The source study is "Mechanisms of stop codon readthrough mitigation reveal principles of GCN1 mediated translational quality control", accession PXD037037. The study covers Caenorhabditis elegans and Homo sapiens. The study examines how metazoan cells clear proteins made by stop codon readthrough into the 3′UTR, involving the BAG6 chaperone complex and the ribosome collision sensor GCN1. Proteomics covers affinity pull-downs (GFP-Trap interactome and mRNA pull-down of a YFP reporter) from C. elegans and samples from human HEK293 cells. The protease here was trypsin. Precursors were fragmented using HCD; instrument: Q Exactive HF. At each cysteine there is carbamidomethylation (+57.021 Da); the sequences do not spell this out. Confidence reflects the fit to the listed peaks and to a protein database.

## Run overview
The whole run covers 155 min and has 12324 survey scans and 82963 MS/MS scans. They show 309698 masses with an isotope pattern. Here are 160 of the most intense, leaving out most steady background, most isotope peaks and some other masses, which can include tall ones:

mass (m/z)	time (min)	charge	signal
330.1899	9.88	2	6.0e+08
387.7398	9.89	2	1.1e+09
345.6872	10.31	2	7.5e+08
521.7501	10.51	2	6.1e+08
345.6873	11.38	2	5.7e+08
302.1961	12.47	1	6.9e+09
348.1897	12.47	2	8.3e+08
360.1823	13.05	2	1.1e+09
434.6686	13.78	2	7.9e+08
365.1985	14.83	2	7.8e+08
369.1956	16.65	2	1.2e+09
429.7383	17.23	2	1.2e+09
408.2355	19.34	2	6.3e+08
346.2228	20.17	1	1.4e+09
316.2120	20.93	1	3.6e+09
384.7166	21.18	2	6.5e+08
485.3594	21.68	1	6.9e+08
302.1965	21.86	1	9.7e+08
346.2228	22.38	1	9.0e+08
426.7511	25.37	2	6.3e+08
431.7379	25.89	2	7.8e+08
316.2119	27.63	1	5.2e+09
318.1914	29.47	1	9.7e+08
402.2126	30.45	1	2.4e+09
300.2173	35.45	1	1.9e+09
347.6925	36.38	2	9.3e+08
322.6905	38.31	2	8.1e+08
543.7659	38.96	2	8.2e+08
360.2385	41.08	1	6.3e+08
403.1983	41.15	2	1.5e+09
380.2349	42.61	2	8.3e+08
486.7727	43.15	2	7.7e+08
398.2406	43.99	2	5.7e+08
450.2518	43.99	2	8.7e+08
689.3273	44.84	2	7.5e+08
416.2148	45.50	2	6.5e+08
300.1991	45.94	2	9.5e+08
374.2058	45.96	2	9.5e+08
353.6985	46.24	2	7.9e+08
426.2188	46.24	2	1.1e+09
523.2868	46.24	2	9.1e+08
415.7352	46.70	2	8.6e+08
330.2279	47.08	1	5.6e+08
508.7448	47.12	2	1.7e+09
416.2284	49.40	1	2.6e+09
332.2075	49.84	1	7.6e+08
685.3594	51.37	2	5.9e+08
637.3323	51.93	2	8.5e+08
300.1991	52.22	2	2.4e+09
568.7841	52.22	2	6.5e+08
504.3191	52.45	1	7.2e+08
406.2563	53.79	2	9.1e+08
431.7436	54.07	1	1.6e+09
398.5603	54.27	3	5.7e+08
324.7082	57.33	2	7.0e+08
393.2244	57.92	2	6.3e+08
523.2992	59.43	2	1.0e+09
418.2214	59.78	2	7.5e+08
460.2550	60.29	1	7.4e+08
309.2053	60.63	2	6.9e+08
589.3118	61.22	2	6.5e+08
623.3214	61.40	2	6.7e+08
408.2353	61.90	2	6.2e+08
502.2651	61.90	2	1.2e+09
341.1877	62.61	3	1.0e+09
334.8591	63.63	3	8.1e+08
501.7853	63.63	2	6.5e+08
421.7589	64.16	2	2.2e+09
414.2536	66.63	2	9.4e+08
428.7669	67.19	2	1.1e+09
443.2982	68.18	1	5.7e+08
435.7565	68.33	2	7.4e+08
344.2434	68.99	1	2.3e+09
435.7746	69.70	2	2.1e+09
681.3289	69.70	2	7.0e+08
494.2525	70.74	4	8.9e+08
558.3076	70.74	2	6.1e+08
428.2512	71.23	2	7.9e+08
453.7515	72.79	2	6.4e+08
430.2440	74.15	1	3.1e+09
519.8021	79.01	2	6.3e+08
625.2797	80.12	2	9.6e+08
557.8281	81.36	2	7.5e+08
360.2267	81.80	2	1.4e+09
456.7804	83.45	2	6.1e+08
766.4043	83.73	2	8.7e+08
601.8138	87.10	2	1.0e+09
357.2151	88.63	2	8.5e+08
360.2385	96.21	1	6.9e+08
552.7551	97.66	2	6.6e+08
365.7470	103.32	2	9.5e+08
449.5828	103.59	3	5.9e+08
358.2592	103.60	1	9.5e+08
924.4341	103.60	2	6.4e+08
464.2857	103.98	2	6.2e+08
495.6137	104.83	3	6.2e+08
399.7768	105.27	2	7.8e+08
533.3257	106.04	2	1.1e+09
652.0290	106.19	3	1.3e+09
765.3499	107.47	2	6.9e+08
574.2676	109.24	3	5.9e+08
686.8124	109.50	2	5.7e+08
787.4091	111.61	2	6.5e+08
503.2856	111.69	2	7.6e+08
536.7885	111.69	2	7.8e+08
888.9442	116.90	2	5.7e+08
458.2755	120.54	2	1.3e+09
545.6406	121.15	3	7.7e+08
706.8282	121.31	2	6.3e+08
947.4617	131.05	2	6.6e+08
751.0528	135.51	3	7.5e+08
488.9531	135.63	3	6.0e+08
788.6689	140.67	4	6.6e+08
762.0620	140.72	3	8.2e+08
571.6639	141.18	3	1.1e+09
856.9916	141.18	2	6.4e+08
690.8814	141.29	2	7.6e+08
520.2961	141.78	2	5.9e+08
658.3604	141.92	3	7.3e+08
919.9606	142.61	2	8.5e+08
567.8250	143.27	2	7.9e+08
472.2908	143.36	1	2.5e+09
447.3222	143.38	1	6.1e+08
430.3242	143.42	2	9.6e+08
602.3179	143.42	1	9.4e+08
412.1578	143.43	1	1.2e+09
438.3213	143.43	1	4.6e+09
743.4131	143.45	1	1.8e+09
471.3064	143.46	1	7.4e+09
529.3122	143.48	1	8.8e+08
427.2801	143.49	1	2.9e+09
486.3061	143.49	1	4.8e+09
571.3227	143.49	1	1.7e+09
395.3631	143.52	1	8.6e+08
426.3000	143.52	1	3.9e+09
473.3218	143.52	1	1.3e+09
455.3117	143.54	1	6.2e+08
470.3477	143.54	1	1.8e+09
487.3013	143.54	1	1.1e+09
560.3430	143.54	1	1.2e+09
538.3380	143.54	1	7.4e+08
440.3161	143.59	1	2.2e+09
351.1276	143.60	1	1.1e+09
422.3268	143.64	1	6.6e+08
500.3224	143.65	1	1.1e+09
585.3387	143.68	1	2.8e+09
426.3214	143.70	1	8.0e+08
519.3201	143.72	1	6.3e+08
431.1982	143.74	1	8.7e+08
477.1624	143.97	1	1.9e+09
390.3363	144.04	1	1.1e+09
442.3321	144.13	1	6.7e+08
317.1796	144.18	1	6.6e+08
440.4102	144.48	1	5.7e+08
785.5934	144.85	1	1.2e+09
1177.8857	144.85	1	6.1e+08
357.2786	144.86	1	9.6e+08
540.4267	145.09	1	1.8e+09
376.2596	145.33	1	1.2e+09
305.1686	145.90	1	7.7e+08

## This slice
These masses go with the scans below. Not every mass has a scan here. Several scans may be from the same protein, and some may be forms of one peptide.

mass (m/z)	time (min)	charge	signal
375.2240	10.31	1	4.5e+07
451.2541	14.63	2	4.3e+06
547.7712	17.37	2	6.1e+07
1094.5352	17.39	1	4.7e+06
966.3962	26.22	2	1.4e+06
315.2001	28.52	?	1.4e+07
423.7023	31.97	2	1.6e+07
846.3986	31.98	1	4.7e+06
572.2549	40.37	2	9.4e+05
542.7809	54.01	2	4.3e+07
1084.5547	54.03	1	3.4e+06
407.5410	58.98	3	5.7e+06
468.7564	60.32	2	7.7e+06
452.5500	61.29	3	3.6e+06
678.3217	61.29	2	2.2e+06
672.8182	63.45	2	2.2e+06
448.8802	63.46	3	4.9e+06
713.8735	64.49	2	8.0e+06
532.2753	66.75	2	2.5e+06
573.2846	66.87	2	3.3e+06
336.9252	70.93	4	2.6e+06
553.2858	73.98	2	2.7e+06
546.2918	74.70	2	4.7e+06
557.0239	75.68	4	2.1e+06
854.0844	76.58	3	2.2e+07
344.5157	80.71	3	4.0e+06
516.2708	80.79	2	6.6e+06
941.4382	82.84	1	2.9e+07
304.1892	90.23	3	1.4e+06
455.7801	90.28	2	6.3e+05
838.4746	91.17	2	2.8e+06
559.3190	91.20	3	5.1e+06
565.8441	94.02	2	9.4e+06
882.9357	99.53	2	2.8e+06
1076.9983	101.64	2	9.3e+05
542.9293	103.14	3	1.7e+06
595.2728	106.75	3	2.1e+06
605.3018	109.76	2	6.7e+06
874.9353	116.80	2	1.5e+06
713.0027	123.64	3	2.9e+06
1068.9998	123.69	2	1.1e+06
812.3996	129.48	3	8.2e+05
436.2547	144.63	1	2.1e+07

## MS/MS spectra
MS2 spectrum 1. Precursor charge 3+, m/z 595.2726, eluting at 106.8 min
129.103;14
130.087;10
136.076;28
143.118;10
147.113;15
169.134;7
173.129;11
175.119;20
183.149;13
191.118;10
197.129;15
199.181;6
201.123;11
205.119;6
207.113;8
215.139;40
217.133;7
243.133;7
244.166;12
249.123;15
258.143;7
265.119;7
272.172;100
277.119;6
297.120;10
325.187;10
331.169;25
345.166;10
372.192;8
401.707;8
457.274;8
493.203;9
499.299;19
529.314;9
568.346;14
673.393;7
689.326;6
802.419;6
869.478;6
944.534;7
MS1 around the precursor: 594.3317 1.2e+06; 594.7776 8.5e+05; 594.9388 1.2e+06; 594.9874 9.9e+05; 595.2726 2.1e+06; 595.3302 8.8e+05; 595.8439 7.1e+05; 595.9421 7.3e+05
What each peak is: y1+ 175.119 | y2+ 272.172 | b2+ 243.133 | b3-H2O+ 372.192 | a2+ 215.139 | immonium Y 136.076
Hits:
* EIFAYETFEEHDPR via the M+1 peak (prob. 30%)

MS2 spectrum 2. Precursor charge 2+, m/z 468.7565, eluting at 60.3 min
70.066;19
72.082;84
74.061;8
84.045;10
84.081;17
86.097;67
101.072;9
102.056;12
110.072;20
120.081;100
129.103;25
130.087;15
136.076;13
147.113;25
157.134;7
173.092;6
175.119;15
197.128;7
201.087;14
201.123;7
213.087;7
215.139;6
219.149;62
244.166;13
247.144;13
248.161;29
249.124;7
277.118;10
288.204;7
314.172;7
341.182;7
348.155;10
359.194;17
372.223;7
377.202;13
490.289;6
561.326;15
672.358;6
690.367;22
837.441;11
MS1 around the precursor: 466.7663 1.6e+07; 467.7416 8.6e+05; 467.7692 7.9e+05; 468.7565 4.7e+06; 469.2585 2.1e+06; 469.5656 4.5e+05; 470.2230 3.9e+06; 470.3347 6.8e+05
What each peak is: y1+ 147.113 | y2+ 248.161 | y3+ 377.202 | y4+ 490.289 | y5+ 561.326 | y6+ 690.367 | y7+ 837.441 | b2+ 247.144 | y1-H2O+ 129.103 | y1-NH3+ 130.087 | y3-H2O+ 359.194 | y6-H2O+ 672.358 | a2+ 219.149 | internal-EA-CO 173.092 | internal-EA 201.087 | internal-FE-CO 249.124 | internal-FE 277.118 | internal-EAI 314.172 | internal-FEA 348.155 | immonium V 72.082 | immonium T 74.061 | immonium E-H2O 84.045 | immonium K-NH3 84.081 | immonium L/I 86.097 | immonium E 102.056 | immonium F 120.081
Hits:
* VFEAIETK (prob. 99%)

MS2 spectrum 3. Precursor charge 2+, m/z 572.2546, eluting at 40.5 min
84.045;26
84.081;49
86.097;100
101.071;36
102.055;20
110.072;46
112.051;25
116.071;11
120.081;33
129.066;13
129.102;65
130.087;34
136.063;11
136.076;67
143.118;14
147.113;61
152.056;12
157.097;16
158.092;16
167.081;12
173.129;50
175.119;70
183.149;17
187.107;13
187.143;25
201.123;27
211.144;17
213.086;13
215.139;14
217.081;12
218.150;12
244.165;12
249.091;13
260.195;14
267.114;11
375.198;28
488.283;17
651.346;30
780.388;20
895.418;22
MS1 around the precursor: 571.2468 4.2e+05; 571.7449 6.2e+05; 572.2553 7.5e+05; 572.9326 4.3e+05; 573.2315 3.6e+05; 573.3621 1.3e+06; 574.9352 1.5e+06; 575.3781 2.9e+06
What each peak is: y1+ 175.119 | y3+ 375.198 | y4+ 488.283 | y5+ 651.346 | y6+ 780.388 | y7+ 895.418 | b2+ 249.091 | y1-NH3+ 158.092 | immonium E-H2O 84.045 | immonium L/I 86.097 | immonium E 102.055 | immonium Y 136.076
Hits:
* M[Oxidation]TDEYIAER (prob. 99%)

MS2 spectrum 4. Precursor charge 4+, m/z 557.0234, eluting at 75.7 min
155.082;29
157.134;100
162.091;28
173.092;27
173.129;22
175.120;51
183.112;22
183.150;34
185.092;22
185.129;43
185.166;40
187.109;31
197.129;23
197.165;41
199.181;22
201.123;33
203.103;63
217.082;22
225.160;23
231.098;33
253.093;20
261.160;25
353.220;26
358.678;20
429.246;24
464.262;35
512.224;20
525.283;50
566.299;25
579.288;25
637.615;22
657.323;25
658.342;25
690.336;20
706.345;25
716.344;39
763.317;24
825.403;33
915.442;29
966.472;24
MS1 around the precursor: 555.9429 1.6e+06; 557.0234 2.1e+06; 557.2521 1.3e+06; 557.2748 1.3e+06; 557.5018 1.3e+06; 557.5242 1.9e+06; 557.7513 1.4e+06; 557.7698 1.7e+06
What each peak is: y1+ 175.120 | y4+ 464.262 | y5+ 579.288 | y6+ 716.344 | y6++ 358.678 | y8+ 915.442 | b2+ 185.129 | a2+ 157.134
Hits:
* ALLNNSHYLHM[Oxidation]AQHDFAAR (prob. 90%)

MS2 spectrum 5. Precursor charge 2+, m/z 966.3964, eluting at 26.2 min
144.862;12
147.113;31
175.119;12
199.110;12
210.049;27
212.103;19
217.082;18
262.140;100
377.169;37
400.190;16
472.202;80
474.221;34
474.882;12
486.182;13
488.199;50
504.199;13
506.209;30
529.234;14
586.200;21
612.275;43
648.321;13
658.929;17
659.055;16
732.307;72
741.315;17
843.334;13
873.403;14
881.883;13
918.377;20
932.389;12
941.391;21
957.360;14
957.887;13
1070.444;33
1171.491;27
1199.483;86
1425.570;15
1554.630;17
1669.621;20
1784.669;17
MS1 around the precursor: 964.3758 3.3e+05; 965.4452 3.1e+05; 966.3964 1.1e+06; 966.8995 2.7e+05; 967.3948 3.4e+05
What each peak is: y1+ 147.113 | y2+ 262.140 | y3+ 377.169 | y4+ 506.209 | y6+ 732.307 | b3+ 400.190 | b5+ 612.275 | b6+ 741.315 | b8+ 941.391 | b9+ 1070.444 | b10+ 1199.483 | b12+ 1425.570 | b13+ 1554.630 | b14+ 1669.621 | b15+ 1784.669 | y4-H2O+ 488.199 | y7-H2O+ 843.334 | a10+ 1171.491 | internal-NP 212.103 | internal-PEEDD 586.200
Hits:
* RENPDEEAEEPEEDDK via the M+1 peak (prob. 99%)

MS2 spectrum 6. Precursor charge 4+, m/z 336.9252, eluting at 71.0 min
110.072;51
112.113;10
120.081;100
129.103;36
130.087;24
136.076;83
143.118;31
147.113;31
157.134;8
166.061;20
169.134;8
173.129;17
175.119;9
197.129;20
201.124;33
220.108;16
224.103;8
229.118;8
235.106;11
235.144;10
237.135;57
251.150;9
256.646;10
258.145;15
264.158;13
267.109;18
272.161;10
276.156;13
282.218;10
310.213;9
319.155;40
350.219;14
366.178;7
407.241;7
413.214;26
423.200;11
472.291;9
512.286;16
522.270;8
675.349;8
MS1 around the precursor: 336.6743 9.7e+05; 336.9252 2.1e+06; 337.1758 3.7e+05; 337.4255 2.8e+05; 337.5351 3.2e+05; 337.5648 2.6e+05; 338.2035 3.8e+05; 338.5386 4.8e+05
What each peak is: y1+ 147.113 | y2+ 276.156 | y3+ 413.214 | y4+ 512.286 | y4++ 256.646 | y5+ 675.349 | b2+ 237.135 | b3+ 350.219 | b4+ 407.241 | b5+ 522.270 | y1-H2O+ 129.103 | y1-NH3+ 130.087 | y2-H2O+ 258.145 | internal-HL 251.150 | internal-HE 267.109 | internal-VHE 366.178 | internal-HLGD 423.200 | immonium H 110.072 | immonium F 120.081 | immonium Y 136.076
Hits:
* VHLGDFYVHEK via the M+1 peak (prob. 99%)

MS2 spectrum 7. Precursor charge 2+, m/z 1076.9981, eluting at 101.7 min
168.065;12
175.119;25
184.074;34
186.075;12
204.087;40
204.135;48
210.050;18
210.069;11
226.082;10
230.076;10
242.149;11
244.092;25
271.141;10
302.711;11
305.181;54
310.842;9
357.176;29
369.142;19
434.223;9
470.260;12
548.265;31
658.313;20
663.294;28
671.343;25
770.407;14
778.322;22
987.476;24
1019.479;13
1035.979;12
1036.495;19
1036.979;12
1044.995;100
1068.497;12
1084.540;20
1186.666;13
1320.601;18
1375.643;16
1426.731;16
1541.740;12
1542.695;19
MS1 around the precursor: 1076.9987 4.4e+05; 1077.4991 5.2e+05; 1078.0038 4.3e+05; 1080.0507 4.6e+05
What each peak is: y2+ 204.135 | y3+ 305.181 | y4+ 434.223 | y5+ 548.265 | y6+ 663.294 | y7+ 778.322 | y12+ 1320.601 | y18++ 1019.479 | y18-CH4SO++ 987.476 | b10-CH4SO+ 1084.540 | prec-CH4SO++ 1044.995
Hits:
* DFGM[Oxidation]RPISLDNIDDNETGK (prob. 90%)

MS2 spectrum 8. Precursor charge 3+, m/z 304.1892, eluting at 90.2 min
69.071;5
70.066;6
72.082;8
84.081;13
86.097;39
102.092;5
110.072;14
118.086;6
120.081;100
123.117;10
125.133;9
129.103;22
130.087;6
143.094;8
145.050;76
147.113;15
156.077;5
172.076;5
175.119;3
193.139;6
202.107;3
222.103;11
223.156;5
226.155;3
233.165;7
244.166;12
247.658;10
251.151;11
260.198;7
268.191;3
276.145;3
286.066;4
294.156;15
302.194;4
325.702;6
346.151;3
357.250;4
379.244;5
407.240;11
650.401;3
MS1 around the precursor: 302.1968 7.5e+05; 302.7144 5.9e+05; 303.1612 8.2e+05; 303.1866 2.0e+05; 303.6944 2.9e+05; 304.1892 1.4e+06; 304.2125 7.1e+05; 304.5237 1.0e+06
What each peak is: y1+ 147.113 | y2+ 244.166 | y3+ 357.250 | y4++ 247.658 | y6+ 650.401 | y6++ 325.702 | y1-H2O+ 129.103 | y1-NH3+ 130.087 | y2-H2O+ 226.155 | a2+ 233.165 | internal-HL-CO 223.156 | internal-HL 251.151 | internal-GVH 294.156 | internal-LGVH 407.240 | immonium P 70.066 | immonium V 72.082 | immonium K-NH3 84.081 | immonium L/I 86.097 | immonium H 110.072 | immonium F 120.081
Hits:
* FLGVHLPK (prob. 99%)

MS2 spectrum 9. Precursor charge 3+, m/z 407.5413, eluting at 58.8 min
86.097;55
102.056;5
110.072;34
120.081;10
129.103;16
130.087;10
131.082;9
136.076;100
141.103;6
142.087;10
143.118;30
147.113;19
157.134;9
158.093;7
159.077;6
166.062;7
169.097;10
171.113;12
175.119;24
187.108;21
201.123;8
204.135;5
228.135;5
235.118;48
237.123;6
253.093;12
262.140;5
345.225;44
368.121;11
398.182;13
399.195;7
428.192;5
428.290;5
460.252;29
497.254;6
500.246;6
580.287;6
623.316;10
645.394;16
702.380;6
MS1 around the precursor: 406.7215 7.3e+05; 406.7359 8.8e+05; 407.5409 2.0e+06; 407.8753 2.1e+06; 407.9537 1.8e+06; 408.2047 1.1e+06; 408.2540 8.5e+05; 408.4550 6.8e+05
What each peak is: y1+ 175.119 | y3+ 345.225 | y4+ 460.252 | y5+ 623.316 | b2+ 235.118 | b3+ 398.182 | b4+ 497.254 | y1-NH3+ 158.093 | b5-H2O+ 580.287 | internal-GL-CO 143.118 | internal-GL 171.113 | internal-VT 201.123 | immonium L/I 86.097 | immonium H 110.072 | immonium Y 136.076
Hits:
* PHYVTYDGLR (prob. 99%)

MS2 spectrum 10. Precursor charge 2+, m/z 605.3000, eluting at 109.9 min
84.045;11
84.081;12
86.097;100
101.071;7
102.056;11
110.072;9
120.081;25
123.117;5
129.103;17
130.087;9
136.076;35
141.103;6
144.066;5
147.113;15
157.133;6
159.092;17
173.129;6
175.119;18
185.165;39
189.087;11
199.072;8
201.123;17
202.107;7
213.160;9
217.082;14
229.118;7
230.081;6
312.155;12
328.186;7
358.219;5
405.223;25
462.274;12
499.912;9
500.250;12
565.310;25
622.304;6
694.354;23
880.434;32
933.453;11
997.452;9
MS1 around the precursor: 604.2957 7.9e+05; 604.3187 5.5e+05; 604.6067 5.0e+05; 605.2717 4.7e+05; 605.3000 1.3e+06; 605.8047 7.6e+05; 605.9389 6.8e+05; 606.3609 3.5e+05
What each peak is: y1+ 175.119 | y5+ 565.310 | y6+ 694.354 | y7+ 880.434 | b2+ 217.082 | b2-H2O+ 199.072 | b3-H2O+ 312.155 | a2+ 189.087 | immonium E-H2O 84.045 | immonium L/I 86.097 | immonium E 102.056 | immonium Y 136.076 | immonium W 159.092
Hits:
* DTIWEGGLYR (prob. 99%)

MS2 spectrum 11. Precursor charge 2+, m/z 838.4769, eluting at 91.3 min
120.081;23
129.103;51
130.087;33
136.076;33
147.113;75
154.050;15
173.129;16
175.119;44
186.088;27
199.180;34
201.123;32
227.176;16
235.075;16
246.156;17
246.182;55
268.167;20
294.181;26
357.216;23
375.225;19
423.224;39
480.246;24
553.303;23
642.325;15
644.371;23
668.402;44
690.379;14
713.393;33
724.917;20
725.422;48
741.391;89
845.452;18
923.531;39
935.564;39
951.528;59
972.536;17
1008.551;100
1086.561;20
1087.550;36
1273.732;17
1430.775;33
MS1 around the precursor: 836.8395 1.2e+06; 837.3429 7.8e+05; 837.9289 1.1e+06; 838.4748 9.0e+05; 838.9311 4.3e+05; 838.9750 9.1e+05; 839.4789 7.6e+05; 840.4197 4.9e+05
What each peak is: y1+ 147.113 | y2+ 246.182 | y3+ 375.225 | y6+ 668.402 | y7+ 725.422 | y9+ 935.564 | b6+ 642.325 | b7+ 741.391 | b9+ 951.528 | b10+ 1008.551 | b11++ 553.303 | b14+ 1430.775 | y1-H2O+ 129.103 | y1-NH3+ 130.087 | y3-H2O+ 357.216 | a7+ 713.393 | a9+ 923.531 | internal-TV-CO 173.129 | internal-TV 201.123 | internal-PIG 268.167 | internal-PPV 294.181 | internal-PPVE 423.224
Hits:
* RAPESTVPIGPPVEVK (prob. 99%)

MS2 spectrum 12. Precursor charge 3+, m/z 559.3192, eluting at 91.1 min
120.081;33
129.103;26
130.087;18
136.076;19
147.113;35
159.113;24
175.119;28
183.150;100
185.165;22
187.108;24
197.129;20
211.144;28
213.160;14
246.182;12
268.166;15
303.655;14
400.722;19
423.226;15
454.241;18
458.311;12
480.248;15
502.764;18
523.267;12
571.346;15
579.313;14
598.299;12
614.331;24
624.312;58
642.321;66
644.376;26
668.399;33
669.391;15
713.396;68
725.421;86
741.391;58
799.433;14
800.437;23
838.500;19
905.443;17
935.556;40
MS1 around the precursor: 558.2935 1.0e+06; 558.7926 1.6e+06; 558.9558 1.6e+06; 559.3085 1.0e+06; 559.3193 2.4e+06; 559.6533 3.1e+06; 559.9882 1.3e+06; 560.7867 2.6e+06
The same neutral mass as scan 11, at another charge and at about the same time. Shared peaks include scan 11's b6+, b7+, y1+, y2+, y6+, y7+ and y9+.
What each peak is: y1+ 147.113 | y2+ 246.182 | y5+ 571.346 | y6+ 668.399 | y7+ 725.421 | y8+ 838.500 | y9+ 935.556 | b4+ 454.241 | b6+ 642.321 | b7+ 741.391 | y1-H2O+ 129.103 | y1-NH3+ 130.087 | b5-H2O+ 523.267 | b6-H2O+ 624.312 | a6+ 614.331 | a7+ 713.396 | internal-PI-CO 183.150 | internal-VP 197.129 | internal-PI 211.144 | internal-PIG 268.166 | internal-PPVE 423.226
Hits:
* RAPESTVPIGPPVEVK (prob. 99%)

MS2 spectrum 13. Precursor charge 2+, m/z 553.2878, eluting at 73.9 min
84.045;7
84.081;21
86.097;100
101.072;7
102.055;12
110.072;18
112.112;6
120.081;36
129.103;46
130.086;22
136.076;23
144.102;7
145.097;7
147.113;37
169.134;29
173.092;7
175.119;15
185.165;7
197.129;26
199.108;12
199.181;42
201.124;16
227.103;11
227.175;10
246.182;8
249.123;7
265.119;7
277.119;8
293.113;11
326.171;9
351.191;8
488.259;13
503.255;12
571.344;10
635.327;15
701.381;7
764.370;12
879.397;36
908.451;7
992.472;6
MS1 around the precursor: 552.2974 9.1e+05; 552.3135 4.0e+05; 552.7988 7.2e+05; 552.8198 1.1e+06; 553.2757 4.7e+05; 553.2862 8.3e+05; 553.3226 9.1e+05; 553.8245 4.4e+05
What each peak is: y1+ 175.119 | y4+ 488.259 | y5+ 635.327 | y6+ 764.370 | y7+ 879.397 | y8+ 992.472 | b2+ 227.175 | a2+ 199.181 | internal-EF-CO 249.123 | internal-EF 277.119 | immonium E-H2O 84.045 | immonium L/I 86.097 | immonium Q 101.072 | immonium E 102.055 | immonium F 120.081
Hits:
* LLDEFGQQR (prob. 99%)

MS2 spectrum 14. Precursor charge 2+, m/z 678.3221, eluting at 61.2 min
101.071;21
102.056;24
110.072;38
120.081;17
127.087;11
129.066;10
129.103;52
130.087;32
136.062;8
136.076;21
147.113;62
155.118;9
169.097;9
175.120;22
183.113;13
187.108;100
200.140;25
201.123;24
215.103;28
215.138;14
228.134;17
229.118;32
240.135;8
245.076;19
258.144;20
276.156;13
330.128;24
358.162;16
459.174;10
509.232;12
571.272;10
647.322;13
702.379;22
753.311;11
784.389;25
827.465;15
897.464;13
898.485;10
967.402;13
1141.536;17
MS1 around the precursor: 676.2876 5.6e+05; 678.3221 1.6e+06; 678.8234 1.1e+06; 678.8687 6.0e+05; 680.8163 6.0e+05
What each peak is: y1+ 147.113 | y2+ 276.156 | y5+ 647.322 | y6+ 784.389 | y7+ 897.464 | y9+ 1141.536 | y9++ 571.272 | b2+ 215.103 | b3+ 330.128 | b4+ 459.174 | b8+ 967.402 | y1-H2O+ 129.103 | y1-NH3+ 130.087 | y2-H2O+ 258.144 | a2+ 187.108 | internal-DE 245.076 | internal-DEL 358.162 | internal-ELHE 509.232 | immonium E 102.056 | immonium H 110.072
Hits:
* DVDELHEEIEK (prob. 99%)

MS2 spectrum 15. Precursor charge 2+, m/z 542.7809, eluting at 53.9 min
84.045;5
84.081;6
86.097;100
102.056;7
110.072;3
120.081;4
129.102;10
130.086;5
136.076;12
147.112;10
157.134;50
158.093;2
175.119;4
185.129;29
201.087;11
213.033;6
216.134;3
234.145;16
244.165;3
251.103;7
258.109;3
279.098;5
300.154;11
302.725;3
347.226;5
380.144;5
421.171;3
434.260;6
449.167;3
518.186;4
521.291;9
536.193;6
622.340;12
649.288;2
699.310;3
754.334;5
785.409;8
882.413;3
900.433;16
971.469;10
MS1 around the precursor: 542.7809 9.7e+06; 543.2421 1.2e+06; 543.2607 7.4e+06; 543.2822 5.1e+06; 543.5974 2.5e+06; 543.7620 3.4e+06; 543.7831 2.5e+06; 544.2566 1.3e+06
What each peak is: y1+ 147.112 | y2+ 234.145 | y3+ 347.226 | y4+ 434.260 | y5+ 521.291 | y6+ 622.340 | y7+ 785.409 | y8+ 900.433 | y9+ 971.469 | b2+ 185.129 | b3+ 300.154 | y1-H2O+ 129.102 | y1-NH3+ 130.086 | y2-H2O+ 216.134 | y8-H2O+ 882.413 | a2+ 157.134 | internal-DY-CO 251.103 | internal-DY 279.098 | internal-DYT 380.144 | immonium K-NH3 84.081 | immonium L/I 86.097 | immonium Y 136.076
Hits:
* LADYTSSISK (prob. 99%)

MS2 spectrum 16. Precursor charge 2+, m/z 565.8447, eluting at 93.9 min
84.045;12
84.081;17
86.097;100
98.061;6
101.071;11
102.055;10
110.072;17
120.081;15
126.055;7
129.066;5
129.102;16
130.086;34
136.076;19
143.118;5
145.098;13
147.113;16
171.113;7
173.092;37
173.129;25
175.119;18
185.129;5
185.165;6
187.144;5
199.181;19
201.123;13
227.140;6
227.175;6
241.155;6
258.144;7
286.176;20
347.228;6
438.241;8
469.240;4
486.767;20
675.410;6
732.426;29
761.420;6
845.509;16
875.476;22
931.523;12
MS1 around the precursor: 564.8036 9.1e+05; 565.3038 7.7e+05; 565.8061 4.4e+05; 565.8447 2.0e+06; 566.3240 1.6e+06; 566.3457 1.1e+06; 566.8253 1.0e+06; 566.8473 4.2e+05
What each peak is: y1+ 147.113 | y3+ 347.228 | y7+ 675.410 | y8+ 732.426 | y9+ 845.509 | b2+ 173.092 | b3+ 286.176 | y1-H2O+ 129.102 | y1-NH3+ 130.086 | a2+ 145.098 | internal-GA-CO 101.071 | internal-GA 129.066 | internal-IG-CO 143.118 | internal-IG 171.113 | internal-SL-CO 173.129 | internal-AI 185.129 | internal-II-CO 199.181 | internal-SL 201.123 | internal-II 227.175 | immonium K-NH3 84.081 | immonium L/I 86.097
Hits:
* TAIIGGASLTVK (prob. 99%)

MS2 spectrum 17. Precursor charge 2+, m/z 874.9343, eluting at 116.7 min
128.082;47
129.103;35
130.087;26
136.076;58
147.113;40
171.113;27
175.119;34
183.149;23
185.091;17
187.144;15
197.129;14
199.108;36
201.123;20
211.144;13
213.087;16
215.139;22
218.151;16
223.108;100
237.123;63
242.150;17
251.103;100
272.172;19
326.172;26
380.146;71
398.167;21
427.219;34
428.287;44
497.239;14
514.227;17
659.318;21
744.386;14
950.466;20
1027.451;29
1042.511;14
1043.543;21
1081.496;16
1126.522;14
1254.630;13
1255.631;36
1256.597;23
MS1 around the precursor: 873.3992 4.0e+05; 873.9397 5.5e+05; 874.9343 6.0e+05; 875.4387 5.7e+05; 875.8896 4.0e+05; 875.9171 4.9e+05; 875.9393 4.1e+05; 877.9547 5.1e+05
What each peak is: y1+ 147.113 | y9+ 950.466 | y10+ 1081.496 | b2+ 199.108 | b4+ 427.219 | y1-H2O+ 129.103 | y1-NH3+ 130.087 | y7-H2O+ 744.386 | a2+ 171.113
Hits:
* TPIDIQMGMTEGQSLK (prob. 90%)

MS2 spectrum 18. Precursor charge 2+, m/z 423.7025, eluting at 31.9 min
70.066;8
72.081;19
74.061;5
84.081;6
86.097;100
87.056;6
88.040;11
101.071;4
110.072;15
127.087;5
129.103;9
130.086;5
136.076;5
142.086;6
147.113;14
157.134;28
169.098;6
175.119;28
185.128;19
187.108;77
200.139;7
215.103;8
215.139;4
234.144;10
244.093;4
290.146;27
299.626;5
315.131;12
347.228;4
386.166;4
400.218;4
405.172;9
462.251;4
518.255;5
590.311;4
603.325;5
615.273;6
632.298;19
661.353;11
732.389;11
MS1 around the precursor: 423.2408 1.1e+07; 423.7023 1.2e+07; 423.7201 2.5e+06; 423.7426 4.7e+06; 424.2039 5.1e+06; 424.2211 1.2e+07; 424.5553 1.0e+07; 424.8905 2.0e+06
What each peak is: y1+ 175.119 | y2+ 290.146 | y3+ 405.172 | y4+ 518.255 | y5+ 632.298 | b2+ 215.103 | y5-NH3+ 615.273 | a1+ 88.040 | a2+ 187.108 | immonium V 72.081 | immonium L/I 86.097 | immonium N 87.056
Hits:
* DVNIDDR (prob. 98%)

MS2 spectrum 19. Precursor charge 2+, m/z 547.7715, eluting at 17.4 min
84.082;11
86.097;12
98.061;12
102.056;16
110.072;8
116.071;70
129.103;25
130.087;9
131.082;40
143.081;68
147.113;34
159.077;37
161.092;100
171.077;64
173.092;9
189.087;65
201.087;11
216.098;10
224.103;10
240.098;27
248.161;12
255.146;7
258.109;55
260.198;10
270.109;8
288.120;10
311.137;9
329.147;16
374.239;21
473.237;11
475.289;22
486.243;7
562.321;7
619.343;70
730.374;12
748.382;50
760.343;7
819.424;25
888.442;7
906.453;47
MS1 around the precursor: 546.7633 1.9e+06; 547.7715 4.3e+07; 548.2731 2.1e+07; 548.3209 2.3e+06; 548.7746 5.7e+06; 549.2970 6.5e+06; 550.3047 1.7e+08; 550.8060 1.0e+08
What each peak is: y1+ 147.113 | y2+ 260.198 | y3+ 374.239 | y4+ 475.289 | y5+ 562.321 | y6+ 619.343 | y7+ 748.382 | y8+ 819.424 | y9+ 906.453 | b2+ 189.087 | y1-H2O+ 129.103 | y1-NH3+ 130.087 | y7-H2O+ 730.374 | y9-H2O+ 888.442 | b2-H2O+ 171.077 | b3-H2O+ 258.109 | b4-H2O+ 329.147 | a2+ 161.092 | internal-SA-CO 131.082 | internal-SA 159.077 | internal-AE-CO 173.092 | internal-AE 201.087 | internal-TN 216.098 | internal-SAE-H2O 270.109 | internal-SAE 288.120 | immonium K-NH3 84.082 | immonium L/I 86.097 | immonium E 102.056
Hits:
* STSAEGSTNLK (prob. 99%)

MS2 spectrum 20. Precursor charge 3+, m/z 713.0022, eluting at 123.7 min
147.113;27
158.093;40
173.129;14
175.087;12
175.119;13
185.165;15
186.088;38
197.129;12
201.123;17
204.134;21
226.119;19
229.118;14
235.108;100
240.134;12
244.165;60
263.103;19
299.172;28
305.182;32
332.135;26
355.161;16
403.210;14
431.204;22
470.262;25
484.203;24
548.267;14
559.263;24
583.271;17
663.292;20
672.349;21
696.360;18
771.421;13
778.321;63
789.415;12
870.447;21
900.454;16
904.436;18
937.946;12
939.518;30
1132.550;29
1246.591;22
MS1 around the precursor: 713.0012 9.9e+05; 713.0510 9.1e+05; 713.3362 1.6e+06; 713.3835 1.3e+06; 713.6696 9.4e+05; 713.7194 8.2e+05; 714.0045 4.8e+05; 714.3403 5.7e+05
Compared with scan 7, the neutral mass is about 16.00 Da lighter. Shared peaks include scan 7's y2+, y3+, y5+, y6+ and y7+.
What each peak is: y1+ 147.113 | y2+ 204.134 | y3+ 305.182 | y5+ 548.267 | y6+ 663.292 | y7+ 778.321 | y17++ 937.946 | b2+ 263.103 | b8+ 904.436 | b10+ 1132.550 | b11+ 1246.591 | a2+ 235.108
Hits:
* DFGMRPISLDNIDDNETGK (prob. 99%)

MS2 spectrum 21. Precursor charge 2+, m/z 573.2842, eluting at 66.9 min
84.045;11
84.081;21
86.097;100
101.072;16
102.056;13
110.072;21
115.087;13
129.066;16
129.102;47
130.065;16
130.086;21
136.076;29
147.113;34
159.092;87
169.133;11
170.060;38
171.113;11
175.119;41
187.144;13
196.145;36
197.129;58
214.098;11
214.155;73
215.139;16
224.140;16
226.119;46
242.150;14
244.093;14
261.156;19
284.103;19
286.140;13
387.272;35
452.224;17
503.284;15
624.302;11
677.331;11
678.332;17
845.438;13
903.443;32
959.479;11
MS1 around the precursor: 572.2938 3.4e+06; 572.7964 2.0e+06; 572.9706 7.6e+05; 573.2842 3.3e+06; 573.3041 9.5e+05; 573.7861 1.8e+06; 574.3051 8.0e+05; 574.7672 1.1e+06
What each peak is: y1+ 147.113 | y4+ 503.284 | y7+ 845.438 | y8+ 959.479 | y1-H2O+ 129.102 | y1-NH3+ 130.086 | b2-NH3+ 284.103 | immonium Q-NH3 84.045 | immonium K-NH3 84.081 | immonium L/I 86.097 | immonium Q 101.072 | immonium W 159.092
Hits:
* WNDQVDQLK (prob. 99%)

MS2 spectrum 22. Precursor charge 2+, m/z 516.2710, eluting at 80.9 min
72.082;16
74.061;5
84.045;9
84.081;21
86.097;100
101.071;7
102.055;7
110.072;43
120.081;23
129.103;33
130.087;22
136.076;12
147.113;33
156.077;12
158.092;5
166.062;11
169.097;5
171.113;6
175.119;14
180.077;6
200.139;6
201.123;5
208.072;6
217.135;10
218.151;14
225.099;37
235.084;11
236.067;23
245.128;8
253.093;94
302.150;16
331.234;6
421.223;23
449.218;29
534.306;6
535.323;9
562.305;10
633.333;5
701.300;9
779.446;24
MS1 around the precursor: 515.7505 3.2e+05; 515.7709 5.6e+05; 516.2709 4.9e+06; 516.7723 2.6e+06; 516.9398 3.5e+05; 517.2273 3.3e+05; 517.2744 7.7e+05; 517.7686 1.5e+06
What each peak is: y1+ 147.113 | y2+ 218.151 | y3+ 331.234 | y5+ 535.323 | y7+ 779.446 | b2+ 253.093 | b6+ 701.300 | y1-H2O+ 129.103 | y1-NH3+ 130.087 | y2-H2O+ 200.139 | y2-NH3+ 201.123 | b2-H2O+ 235.084 | a2+ 225.099 | internal-PF-CO 217.135 | internal-PF 245.128 | internal-PFG 302.150 | internal-PFGF 449.218 | internal-PFGFI 562.305 | immonium K-NH3 84.081 | immonium L/I 86.097 | immonium H 110.072 | immonium F 120.081
Hits:
* DHPFGFIAK (prob. 99%)

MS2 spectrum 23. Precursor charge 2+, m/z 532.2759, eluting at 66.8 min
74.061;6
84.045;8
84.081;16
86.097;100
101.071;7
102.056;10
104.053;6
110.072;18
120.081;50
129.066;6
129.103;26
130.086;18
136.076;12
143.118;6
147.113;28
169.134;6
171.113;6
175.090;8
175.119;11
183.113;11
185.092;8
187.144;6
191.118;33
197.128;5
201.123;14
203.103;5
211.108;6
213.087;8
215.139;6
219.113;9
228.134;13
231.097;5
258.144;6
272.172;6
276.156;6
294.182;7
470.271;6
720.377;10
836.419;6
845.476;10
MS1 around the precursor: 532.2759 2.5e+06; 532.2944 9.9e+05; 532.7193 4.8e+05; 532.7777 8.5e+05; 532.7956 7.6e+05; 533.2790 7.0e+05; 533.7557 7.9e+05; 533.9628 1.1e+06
What each peak is: y1+ 147.113 | y2+ 294.182 | y7+ 836.419 | b2+ 228.134 | y1-H2O+ 129.103 | y1-NH3+ 130.086 | b2-NH3+ 211.108 | immonium E-H2O 84.045 | immonium K-NH3 84.081 | immonium L/I 86.097 | immonium Q 101.071 | immonium E 102.056 | immonium F 120.081
Hits:
* LNADVQEFK (prob. 90%)

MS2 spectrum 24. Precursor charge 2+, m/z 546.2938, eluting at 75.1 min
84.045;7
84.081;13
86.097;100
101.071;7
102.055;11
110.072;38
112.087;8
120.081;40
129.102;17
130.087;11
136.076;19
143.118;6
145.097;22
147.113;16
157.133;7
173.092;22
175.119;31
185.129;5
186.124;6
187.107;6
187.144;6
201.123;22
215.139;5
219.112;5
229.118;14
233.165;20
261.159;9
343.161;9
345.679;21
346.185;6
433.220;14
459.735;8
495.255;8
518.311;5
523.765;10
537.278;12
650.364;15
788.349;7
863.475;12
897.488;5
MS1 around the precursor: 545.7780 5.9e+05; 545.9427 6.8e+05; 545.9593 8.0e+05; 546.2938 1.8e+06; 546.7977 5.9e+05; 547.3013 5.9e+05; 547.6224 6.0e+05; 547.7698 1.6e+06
What each peak is: y1+ 175.119 | y4+ 537.278 | y5+ 650.364 | y7+ 863.475 | b2+ 229.118 | b3+ 343.161 | a2+ 201.123 | immonium E-H2O 84.045 | immonium L/I 86.097 | immonium Q 101.071 | immonium E 102.055 | immonium R-NH3 112.087 | immonium Y 136.076
Hits:
* VENVLAQYR (prob. 90%)

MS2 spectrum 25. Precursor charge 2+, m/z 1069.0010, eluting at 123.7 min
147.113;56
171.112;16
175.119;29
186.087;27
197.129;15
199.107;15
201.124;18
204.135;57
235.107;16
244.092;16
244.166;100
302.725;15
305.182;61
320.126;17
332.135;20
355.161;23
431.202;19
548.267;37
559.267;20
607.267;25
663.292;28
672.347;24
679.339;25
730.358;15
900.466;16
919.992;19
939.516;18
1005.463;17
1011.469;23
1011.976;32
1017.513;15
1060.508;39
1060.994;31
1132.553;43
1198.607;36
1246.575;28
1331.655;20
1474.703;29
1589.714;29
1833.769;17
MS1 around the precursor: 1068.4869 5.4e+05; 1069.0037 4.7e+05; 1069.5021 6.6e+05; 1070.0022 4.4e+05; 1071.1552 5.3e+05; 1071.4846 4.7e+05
Same neutral mass as scan 20, in a different charge state and at about the same time. Shared peaks include scan 20's b10+, b11+, y1+, y2+, y3+, y5+ and y6+.
What each peak is: y1+ 147.113 | y2+ 204.135 | y3+ 305.182 | y5+ 548.267 | y6+ 663.292 | y9+ 1005.463 | y18++ 1011.469 | b3+ 320.126 | b5+ 607.267 | b9+ 1017.513 | b10+ 1132.553 | b11+ 1246.575 | b13+ 1474.703 | b14+ 1589.714 | a2+ 235.107 | internal-IS 201.124 | internal-NE 244.092 | y18++ isotope 1011.976
Hits:
* DFGMRPISLDNIDDNETGK (prob. 99%)

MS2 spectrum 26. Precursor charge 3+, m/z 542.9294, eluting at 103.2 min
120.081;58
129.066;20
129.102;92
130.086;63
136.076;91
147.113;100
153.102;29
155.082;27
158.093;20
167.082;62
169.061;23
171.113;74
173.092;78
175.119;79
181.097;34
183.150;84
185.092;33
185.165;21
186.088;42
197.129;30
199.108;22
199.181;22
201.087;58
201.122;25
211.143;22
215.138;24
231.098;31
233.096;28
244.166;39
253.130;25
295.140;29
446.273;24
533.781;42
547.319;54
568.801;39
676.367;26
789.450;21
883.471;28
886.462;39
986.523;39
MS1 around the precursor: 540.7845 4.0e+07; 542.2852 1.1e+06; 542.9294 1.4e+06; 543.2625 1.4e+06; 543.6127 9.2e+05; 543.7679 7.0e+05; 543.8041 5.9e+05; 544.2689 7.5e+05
What each peak is: y1+ 147.113 | y9++ 568.801 | y1-H2O+ 129.102 | y1-NH3+ 130.086 | a2+ 233.096 | immonium Y 136.076
Hits:
* EMTELEELRDAYK (prob. 60%)

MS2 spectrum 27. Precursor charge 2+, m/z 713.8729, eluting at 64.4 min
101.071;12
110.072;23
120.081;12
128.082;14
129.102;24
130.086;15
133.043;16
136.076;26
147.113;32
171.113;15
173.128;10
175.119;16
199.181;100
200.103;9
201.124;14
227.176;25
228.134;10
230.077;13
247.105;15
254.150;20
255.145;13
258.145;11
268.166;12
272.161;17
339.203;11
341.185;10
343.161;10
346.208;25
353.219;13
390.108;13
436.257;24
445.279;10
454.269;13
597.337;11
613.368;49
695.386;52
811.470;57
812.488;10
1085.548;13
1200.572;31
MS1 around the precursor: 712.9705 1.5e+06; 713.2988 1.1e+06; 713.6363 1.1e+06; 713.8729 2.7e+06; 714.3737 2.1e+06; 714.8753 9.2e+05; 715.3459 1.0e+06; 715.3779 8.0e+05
What each peak is: y1+ 147.113 | y3+ 346.208 | y4+ 445.279 | y6+ 613.368 | y8+ 811.470 | y11+ 1085.548 | y12+ 1200.572 | b2+ 227.176 | y1-H2O+ 129.102 | y1-NH3+ 130.086 | y2-NH3+ 258.145 | a2+ 199.181 | internal-AV 171.113 | internal-AQ 200.103 | internal-DGG 230.077 | internal-PAV 268.166 | internal-PAVA 339.203 | internal-IDGG 343.161 | internal-DGGC 390.108 | immonium Q 101.071 | immonium C(cam) 133.043
Hits:
* LIDGGCPTPAVAQK (prob. 99%)

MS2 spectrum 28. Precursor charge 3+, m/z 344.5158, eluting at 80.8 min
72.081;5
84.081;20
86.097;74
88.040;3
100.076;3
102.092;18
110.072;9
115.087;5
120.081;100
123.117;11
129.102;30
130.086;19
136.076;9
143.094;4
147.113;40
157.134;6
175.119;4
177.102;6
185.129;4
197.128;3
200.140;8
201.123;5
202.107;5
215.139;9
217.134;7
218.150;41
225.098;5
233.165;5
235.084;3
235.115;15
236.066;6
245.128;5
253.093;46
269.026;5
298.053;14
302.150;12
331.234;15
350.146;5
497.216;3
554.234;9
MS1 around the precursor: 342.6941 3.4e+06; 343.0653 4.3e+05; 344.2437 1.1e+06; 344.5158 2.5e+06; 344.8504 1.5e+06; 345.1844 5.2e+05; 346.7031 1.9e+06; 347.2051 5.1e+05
Same neutral mass as scan 22, in a different charge state and at about the same time. The peaks in common include that scan's b2+, y1+, y2+ and y3+.
What each peak is: y1+ 147.113 | y2+ 218.150 | y3+ 331.234 | b2+ 253.093 | b3+ 350.146 | b4+ 497.216 | b5+ 554.234 | y1-H2O+ 129.102 | y1-NH3+ 130.086 | y2-H2O+ 200.140 | y2-NH3+ 201.123 | b2-H2O+ 235.084 | a1+ 88.040 | a2+ 225.098 | internal-IA-CO 157.134 | internal-IA 185.129 | internal-PF-CO 217.134 | internal-PF 245.128 | internal-PFG 302.150 | immonium K-NH3 84.081 | immonium L/I 86.097 | immonium H 110.072 | immonium F 120.081
Hits:
* DHPFGFIAK (prob. 99%)

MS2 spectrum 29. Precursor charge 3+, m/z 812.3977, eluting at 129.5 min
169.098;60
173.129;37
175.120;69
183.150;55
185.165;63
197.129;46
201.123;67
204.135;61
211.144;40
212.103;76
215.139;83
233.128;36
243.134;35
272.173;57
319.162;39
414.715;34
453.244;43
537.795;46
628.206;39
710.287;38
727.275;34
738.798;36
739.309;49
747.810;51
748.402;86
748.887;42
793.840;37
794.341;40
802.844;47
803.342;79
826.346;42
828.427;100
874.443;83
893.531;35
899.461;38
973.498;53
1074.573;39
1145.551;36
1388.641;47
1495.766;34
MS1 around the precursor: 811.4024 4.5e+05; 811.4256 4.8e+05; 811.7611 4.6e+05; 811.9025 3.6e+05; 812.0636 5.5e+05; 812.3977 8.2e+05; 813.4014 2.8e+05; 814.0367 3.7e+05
What each peak is: y1+ 175.120 | y8+ 893.531 | y13+ 1495.766 | b5+ 628.206 | b6+ 727.275 | b7+ 826.346
Hits:
* MDEHDVVLPNEFDHAQIVIGR via the M+1 peak (prob. 60%)
* MDEHDVVLPN[Deamidated]EFDHAQIVIGR (prob. 25%)
Either deamidation, or the instrument picked a heavier isotope.

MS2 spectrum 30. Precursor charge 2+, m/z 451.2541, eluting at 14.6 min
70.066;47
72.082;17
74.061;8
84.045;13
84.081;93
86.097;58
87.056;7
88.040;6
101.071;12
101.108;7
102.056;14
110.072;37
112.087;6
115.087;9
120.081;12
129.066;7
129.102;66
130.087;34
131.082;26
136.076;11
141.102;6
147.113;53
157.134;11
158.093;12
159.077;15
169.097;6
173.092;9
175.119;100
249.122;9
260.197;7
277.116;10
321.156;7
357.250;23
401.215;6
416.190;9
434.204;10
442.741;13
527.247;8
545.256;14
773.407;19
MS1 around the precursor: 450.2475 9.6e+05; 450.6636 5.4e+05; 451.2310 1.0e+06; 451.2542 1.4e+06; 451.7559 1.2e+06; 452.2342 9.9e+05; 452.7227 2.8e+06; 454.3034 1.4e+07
What each peak is: y1+ 147.113 | y2+ 260.197 | y3+ 357.250 | y7+ 773.407 | b5+ 545.256 | y1-H2O+ 129.102 | y1-NH3+ 130.087 | b2-NH3+ 169.097 | b5-H2O+ 527.247 | a1+ 101.108 | prec-NH3++ 442.741 | immonium P 70.066 | immonium T 74.061 | immonium E-H2O 84.045 | immonium K-NH3 84.081 | immonium L/I 86.097 | immonium E 102.056
Hits:
* KGEETPLK (prob. 99%)

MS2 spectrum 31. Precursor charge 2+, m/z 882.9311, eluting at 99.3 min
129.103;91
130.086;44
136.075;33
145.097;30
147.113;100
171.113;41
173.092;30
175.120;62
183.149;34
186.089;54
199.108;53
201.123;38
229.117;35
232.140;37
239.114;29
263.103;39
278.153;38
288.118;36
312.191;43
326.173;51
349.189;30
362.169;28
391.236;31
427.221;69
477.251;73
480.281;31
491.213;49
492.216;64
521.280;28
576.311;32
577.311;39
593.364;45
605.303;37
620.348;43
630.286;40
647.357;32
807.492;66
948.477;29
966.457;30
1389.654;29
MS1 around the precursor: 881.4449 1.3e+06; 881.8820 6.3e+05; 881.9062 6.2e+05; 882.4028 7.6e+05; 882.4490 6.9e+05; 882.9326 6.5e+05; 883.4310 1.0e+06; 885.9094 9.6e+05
Relative to scan 17, the neutral mass is about 15.99 Da heavier. Recurring here: scan 17's b2+, b4+ and y1+. Shifted by that mass: that scan's y9+ to 966.457.
What each peak is: y1+ 147.113 | y9+ 966.457 | b2+ 199.108 | b3+ 312.191 | b4+ 427.221 | y1-H2O+ 129.103 | y1-NH3+ 130.086 | a2+ 171.113 | internal-TEG 288.118 | internal-PID 326.173
Hits:
* TPIDIQMGM[Oxidation]TEGQSLK (prob. 85%)

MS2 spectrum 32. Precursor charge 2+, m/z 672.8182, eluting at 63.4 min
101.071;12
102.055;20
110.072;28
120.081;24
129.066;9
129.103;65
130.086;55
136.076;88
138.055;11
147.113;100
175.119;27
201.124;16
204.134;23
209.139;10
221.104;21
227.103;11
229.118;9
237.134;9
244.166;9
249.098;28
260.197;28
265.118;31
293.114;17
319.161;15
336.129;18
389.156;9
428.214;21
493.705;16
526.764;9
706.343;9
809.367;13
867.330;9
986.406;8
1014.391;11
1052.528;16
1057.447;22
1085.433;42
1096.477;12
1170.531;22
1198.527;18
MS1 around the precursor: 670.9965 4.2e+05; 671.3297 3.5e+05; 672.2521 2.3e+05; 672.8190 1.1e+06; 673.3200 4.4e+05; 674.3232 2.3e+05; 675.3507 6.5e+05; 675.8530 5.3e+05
What each peak is: y1+ 147.113 | y2+ 260.197 | y8+ 1052.528 | y8++ 526.764 | b2+ 293.114 | b6+ 867.330 | b7+ 1014.391 | b8+ 1085.433 | b9+ 1198.527 | y1-H2O+ 129.103 | y1-NH3+ 130.086 | a2+ 265.118 | a7+ 986.406 | a8+ 1057.447 | a9+ 1170.531 | immonium E 102.055 | immonium F 120.081 | immonium Y 136.076
Hits:
* YECQ[Deamidated]REFALK (prob. 98%)

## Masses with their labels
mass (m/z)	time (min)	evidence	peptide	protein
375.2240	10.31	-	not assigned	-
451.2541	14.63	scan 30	KGEETPLK	noah-1
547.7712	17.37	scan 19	STSAEGSTNLK	cts-1
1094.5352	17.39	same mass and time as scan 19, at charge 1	STSAEGSTNLK	cts-1
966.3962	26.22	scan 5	RENPDEEAEEPEEDDK via the M+1 peak	Nuclear export mediator factor NEMF (Q9BKR5)
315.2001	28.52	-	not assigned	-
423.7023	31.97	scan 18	DVNIDDR	rab-7
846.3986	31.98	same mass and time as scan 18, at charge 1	DVNIDDR	rab-7
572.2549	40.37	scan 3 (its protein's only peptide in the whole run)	M[Oxidation]TDEYIAER	COX assembly mitochondrial protein (Q19093) (rests on one peptide)
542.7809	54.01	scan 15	LADYTSSISK	CUB-like domain-containing protein (G5ECH9)
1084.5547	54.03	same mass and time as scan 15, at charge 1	LADYTSSISK	CUB-like domain-containing protein (G5ECH9)
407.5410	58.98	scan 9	PHYVTYDGLR	IgGFc-binding protein-like (G5EDT4)
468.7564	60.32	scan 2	VFEAIETK	raga-1
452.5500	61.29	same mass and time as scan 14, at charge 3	DVDELHEEIEK	TPR_MLP1_2 domain-containing protein (Q95XR6)
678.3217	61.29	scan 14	DVDELHEEIEK	TPR_MLP1_2 domain-containing protein (Q95XR6)
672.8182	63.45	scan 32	YECQ[Deamidated]REFALK	cts-1
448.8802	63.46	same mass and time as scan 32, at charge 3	YECQ[Deamidated]REFALK	cts-1
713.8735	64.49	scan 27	LIDGGCPTPAVAQK	noah-1
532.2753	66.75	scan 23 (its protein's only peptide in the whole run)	LNADVQEFK	haf-6 (rests on one peptide)
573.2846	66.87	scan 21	WNDQVDQLK	TPR_MLP1_2 domain-containing protein (Q95XR6)
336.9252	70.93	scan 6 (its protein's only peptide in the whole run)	VHLGDFYVHEK via the M+1 peak	natc-1 (rests on one peptide)
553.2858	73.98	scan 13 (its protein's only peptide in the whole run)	LLDEFGQQR	gls-1 (rests on one peptide)
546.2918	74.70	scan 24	VENVLAQYR	TPR_MLP1_2 domain-containing protein (Q95XR6)
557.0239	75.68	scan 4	ALLNNSHYLHM[Oxidation]AQHDFAAR	dld-1
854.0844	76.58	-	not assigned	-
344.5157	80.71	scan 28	DHPFGFIAK	ubc-9
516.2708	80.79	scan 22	DHPFGFIAK	ubc-9
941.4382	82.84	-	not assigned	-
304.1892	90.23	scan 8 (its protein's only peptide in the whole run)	FLGVHLPK	pals-32 (rests on one peptide)
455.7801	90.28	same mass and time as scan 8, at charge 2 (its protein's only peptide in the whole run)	FLGVHLPK	pals-32 (rests on one peptide)
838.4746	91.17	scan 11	RAPESTVPIGPPVEVK	noah-1
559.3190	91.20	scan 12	RAPESTVPIGPPVEVK	noah-1
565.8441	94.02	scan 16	TAIIGGASLTVK	CUB-like domain-containing protein (G5ECH9)
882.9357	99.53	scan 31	TPIDIQMGM[Oxidation]TEGQSLK	sucg-1
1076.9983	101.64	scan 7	DFGM[Oxidation]RPISLDNIDDNETGK	noah-1
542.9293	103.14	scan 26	EMTELEELRDAYK (uncertain)	TPR_MLP1_2 domain-containing protein (Q95XR6), if the peptide is right
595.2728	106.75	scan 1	EIFAYETFEEHDPR via the M+1 peak (only a guess)	sucg-1, if the peptide is right
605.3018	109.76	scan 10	DTIWEGGLYR	ubc-9
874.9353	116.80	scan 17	TPIDIQMGMTEGQSLK	sucg-1
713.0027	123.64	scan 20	DFGMRPISLDNIDDNETGK	noah-1
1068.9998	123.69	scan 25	DFGMRPISLDNIDDNETGK	noah-1
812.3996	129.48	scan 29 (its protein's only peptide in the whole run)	MDEHDVVLPNEFDHAQIVIGR via the M+1 peak (uncertain)	tes-1 (rests on one peptide)
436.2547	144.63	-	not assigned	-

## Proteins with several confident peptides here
- Scans 7, 11, 12, 20, 25, 27 and 30: 4 peptides of NOmpA Homolog (Drosophila nompA: no mechanoreceptor potential A) (noah-1, Q8T3B7). These scans cover residues 617-632, 687-705, 710-717 and 873-886 of its 1052 residues.
- Scans 10, 22 and 28: 2 peptides of SUMO-conjugating enzyme UBC9 (ubc-9, Q95017). These scans cover residues 19-27 and 50-59 of its 166 residues.
- Scans 14, 21 and 24: 3 peptides of TPR_MLP1_2 domain-containing protein (CELE_Y39G10AR.11, Q95XR6). These scans cover residues 104-114, 550-558 and 702-710 of its 788 residues. Scan 26 may belong here too.
- Scans 15 and 16: 2 peptides of CUB-like domain-containing protein (CELE_K08D8.6, G5ECH9). These scans cover residues 318-327 and 405-416 of its 491 residues.
- Scans 19 and 32: 2 peptides of Probable citrate synthase, mitochondrial (cts-1, P34575). These scans cover residues 26-36 and 359-368 of its 468 residues.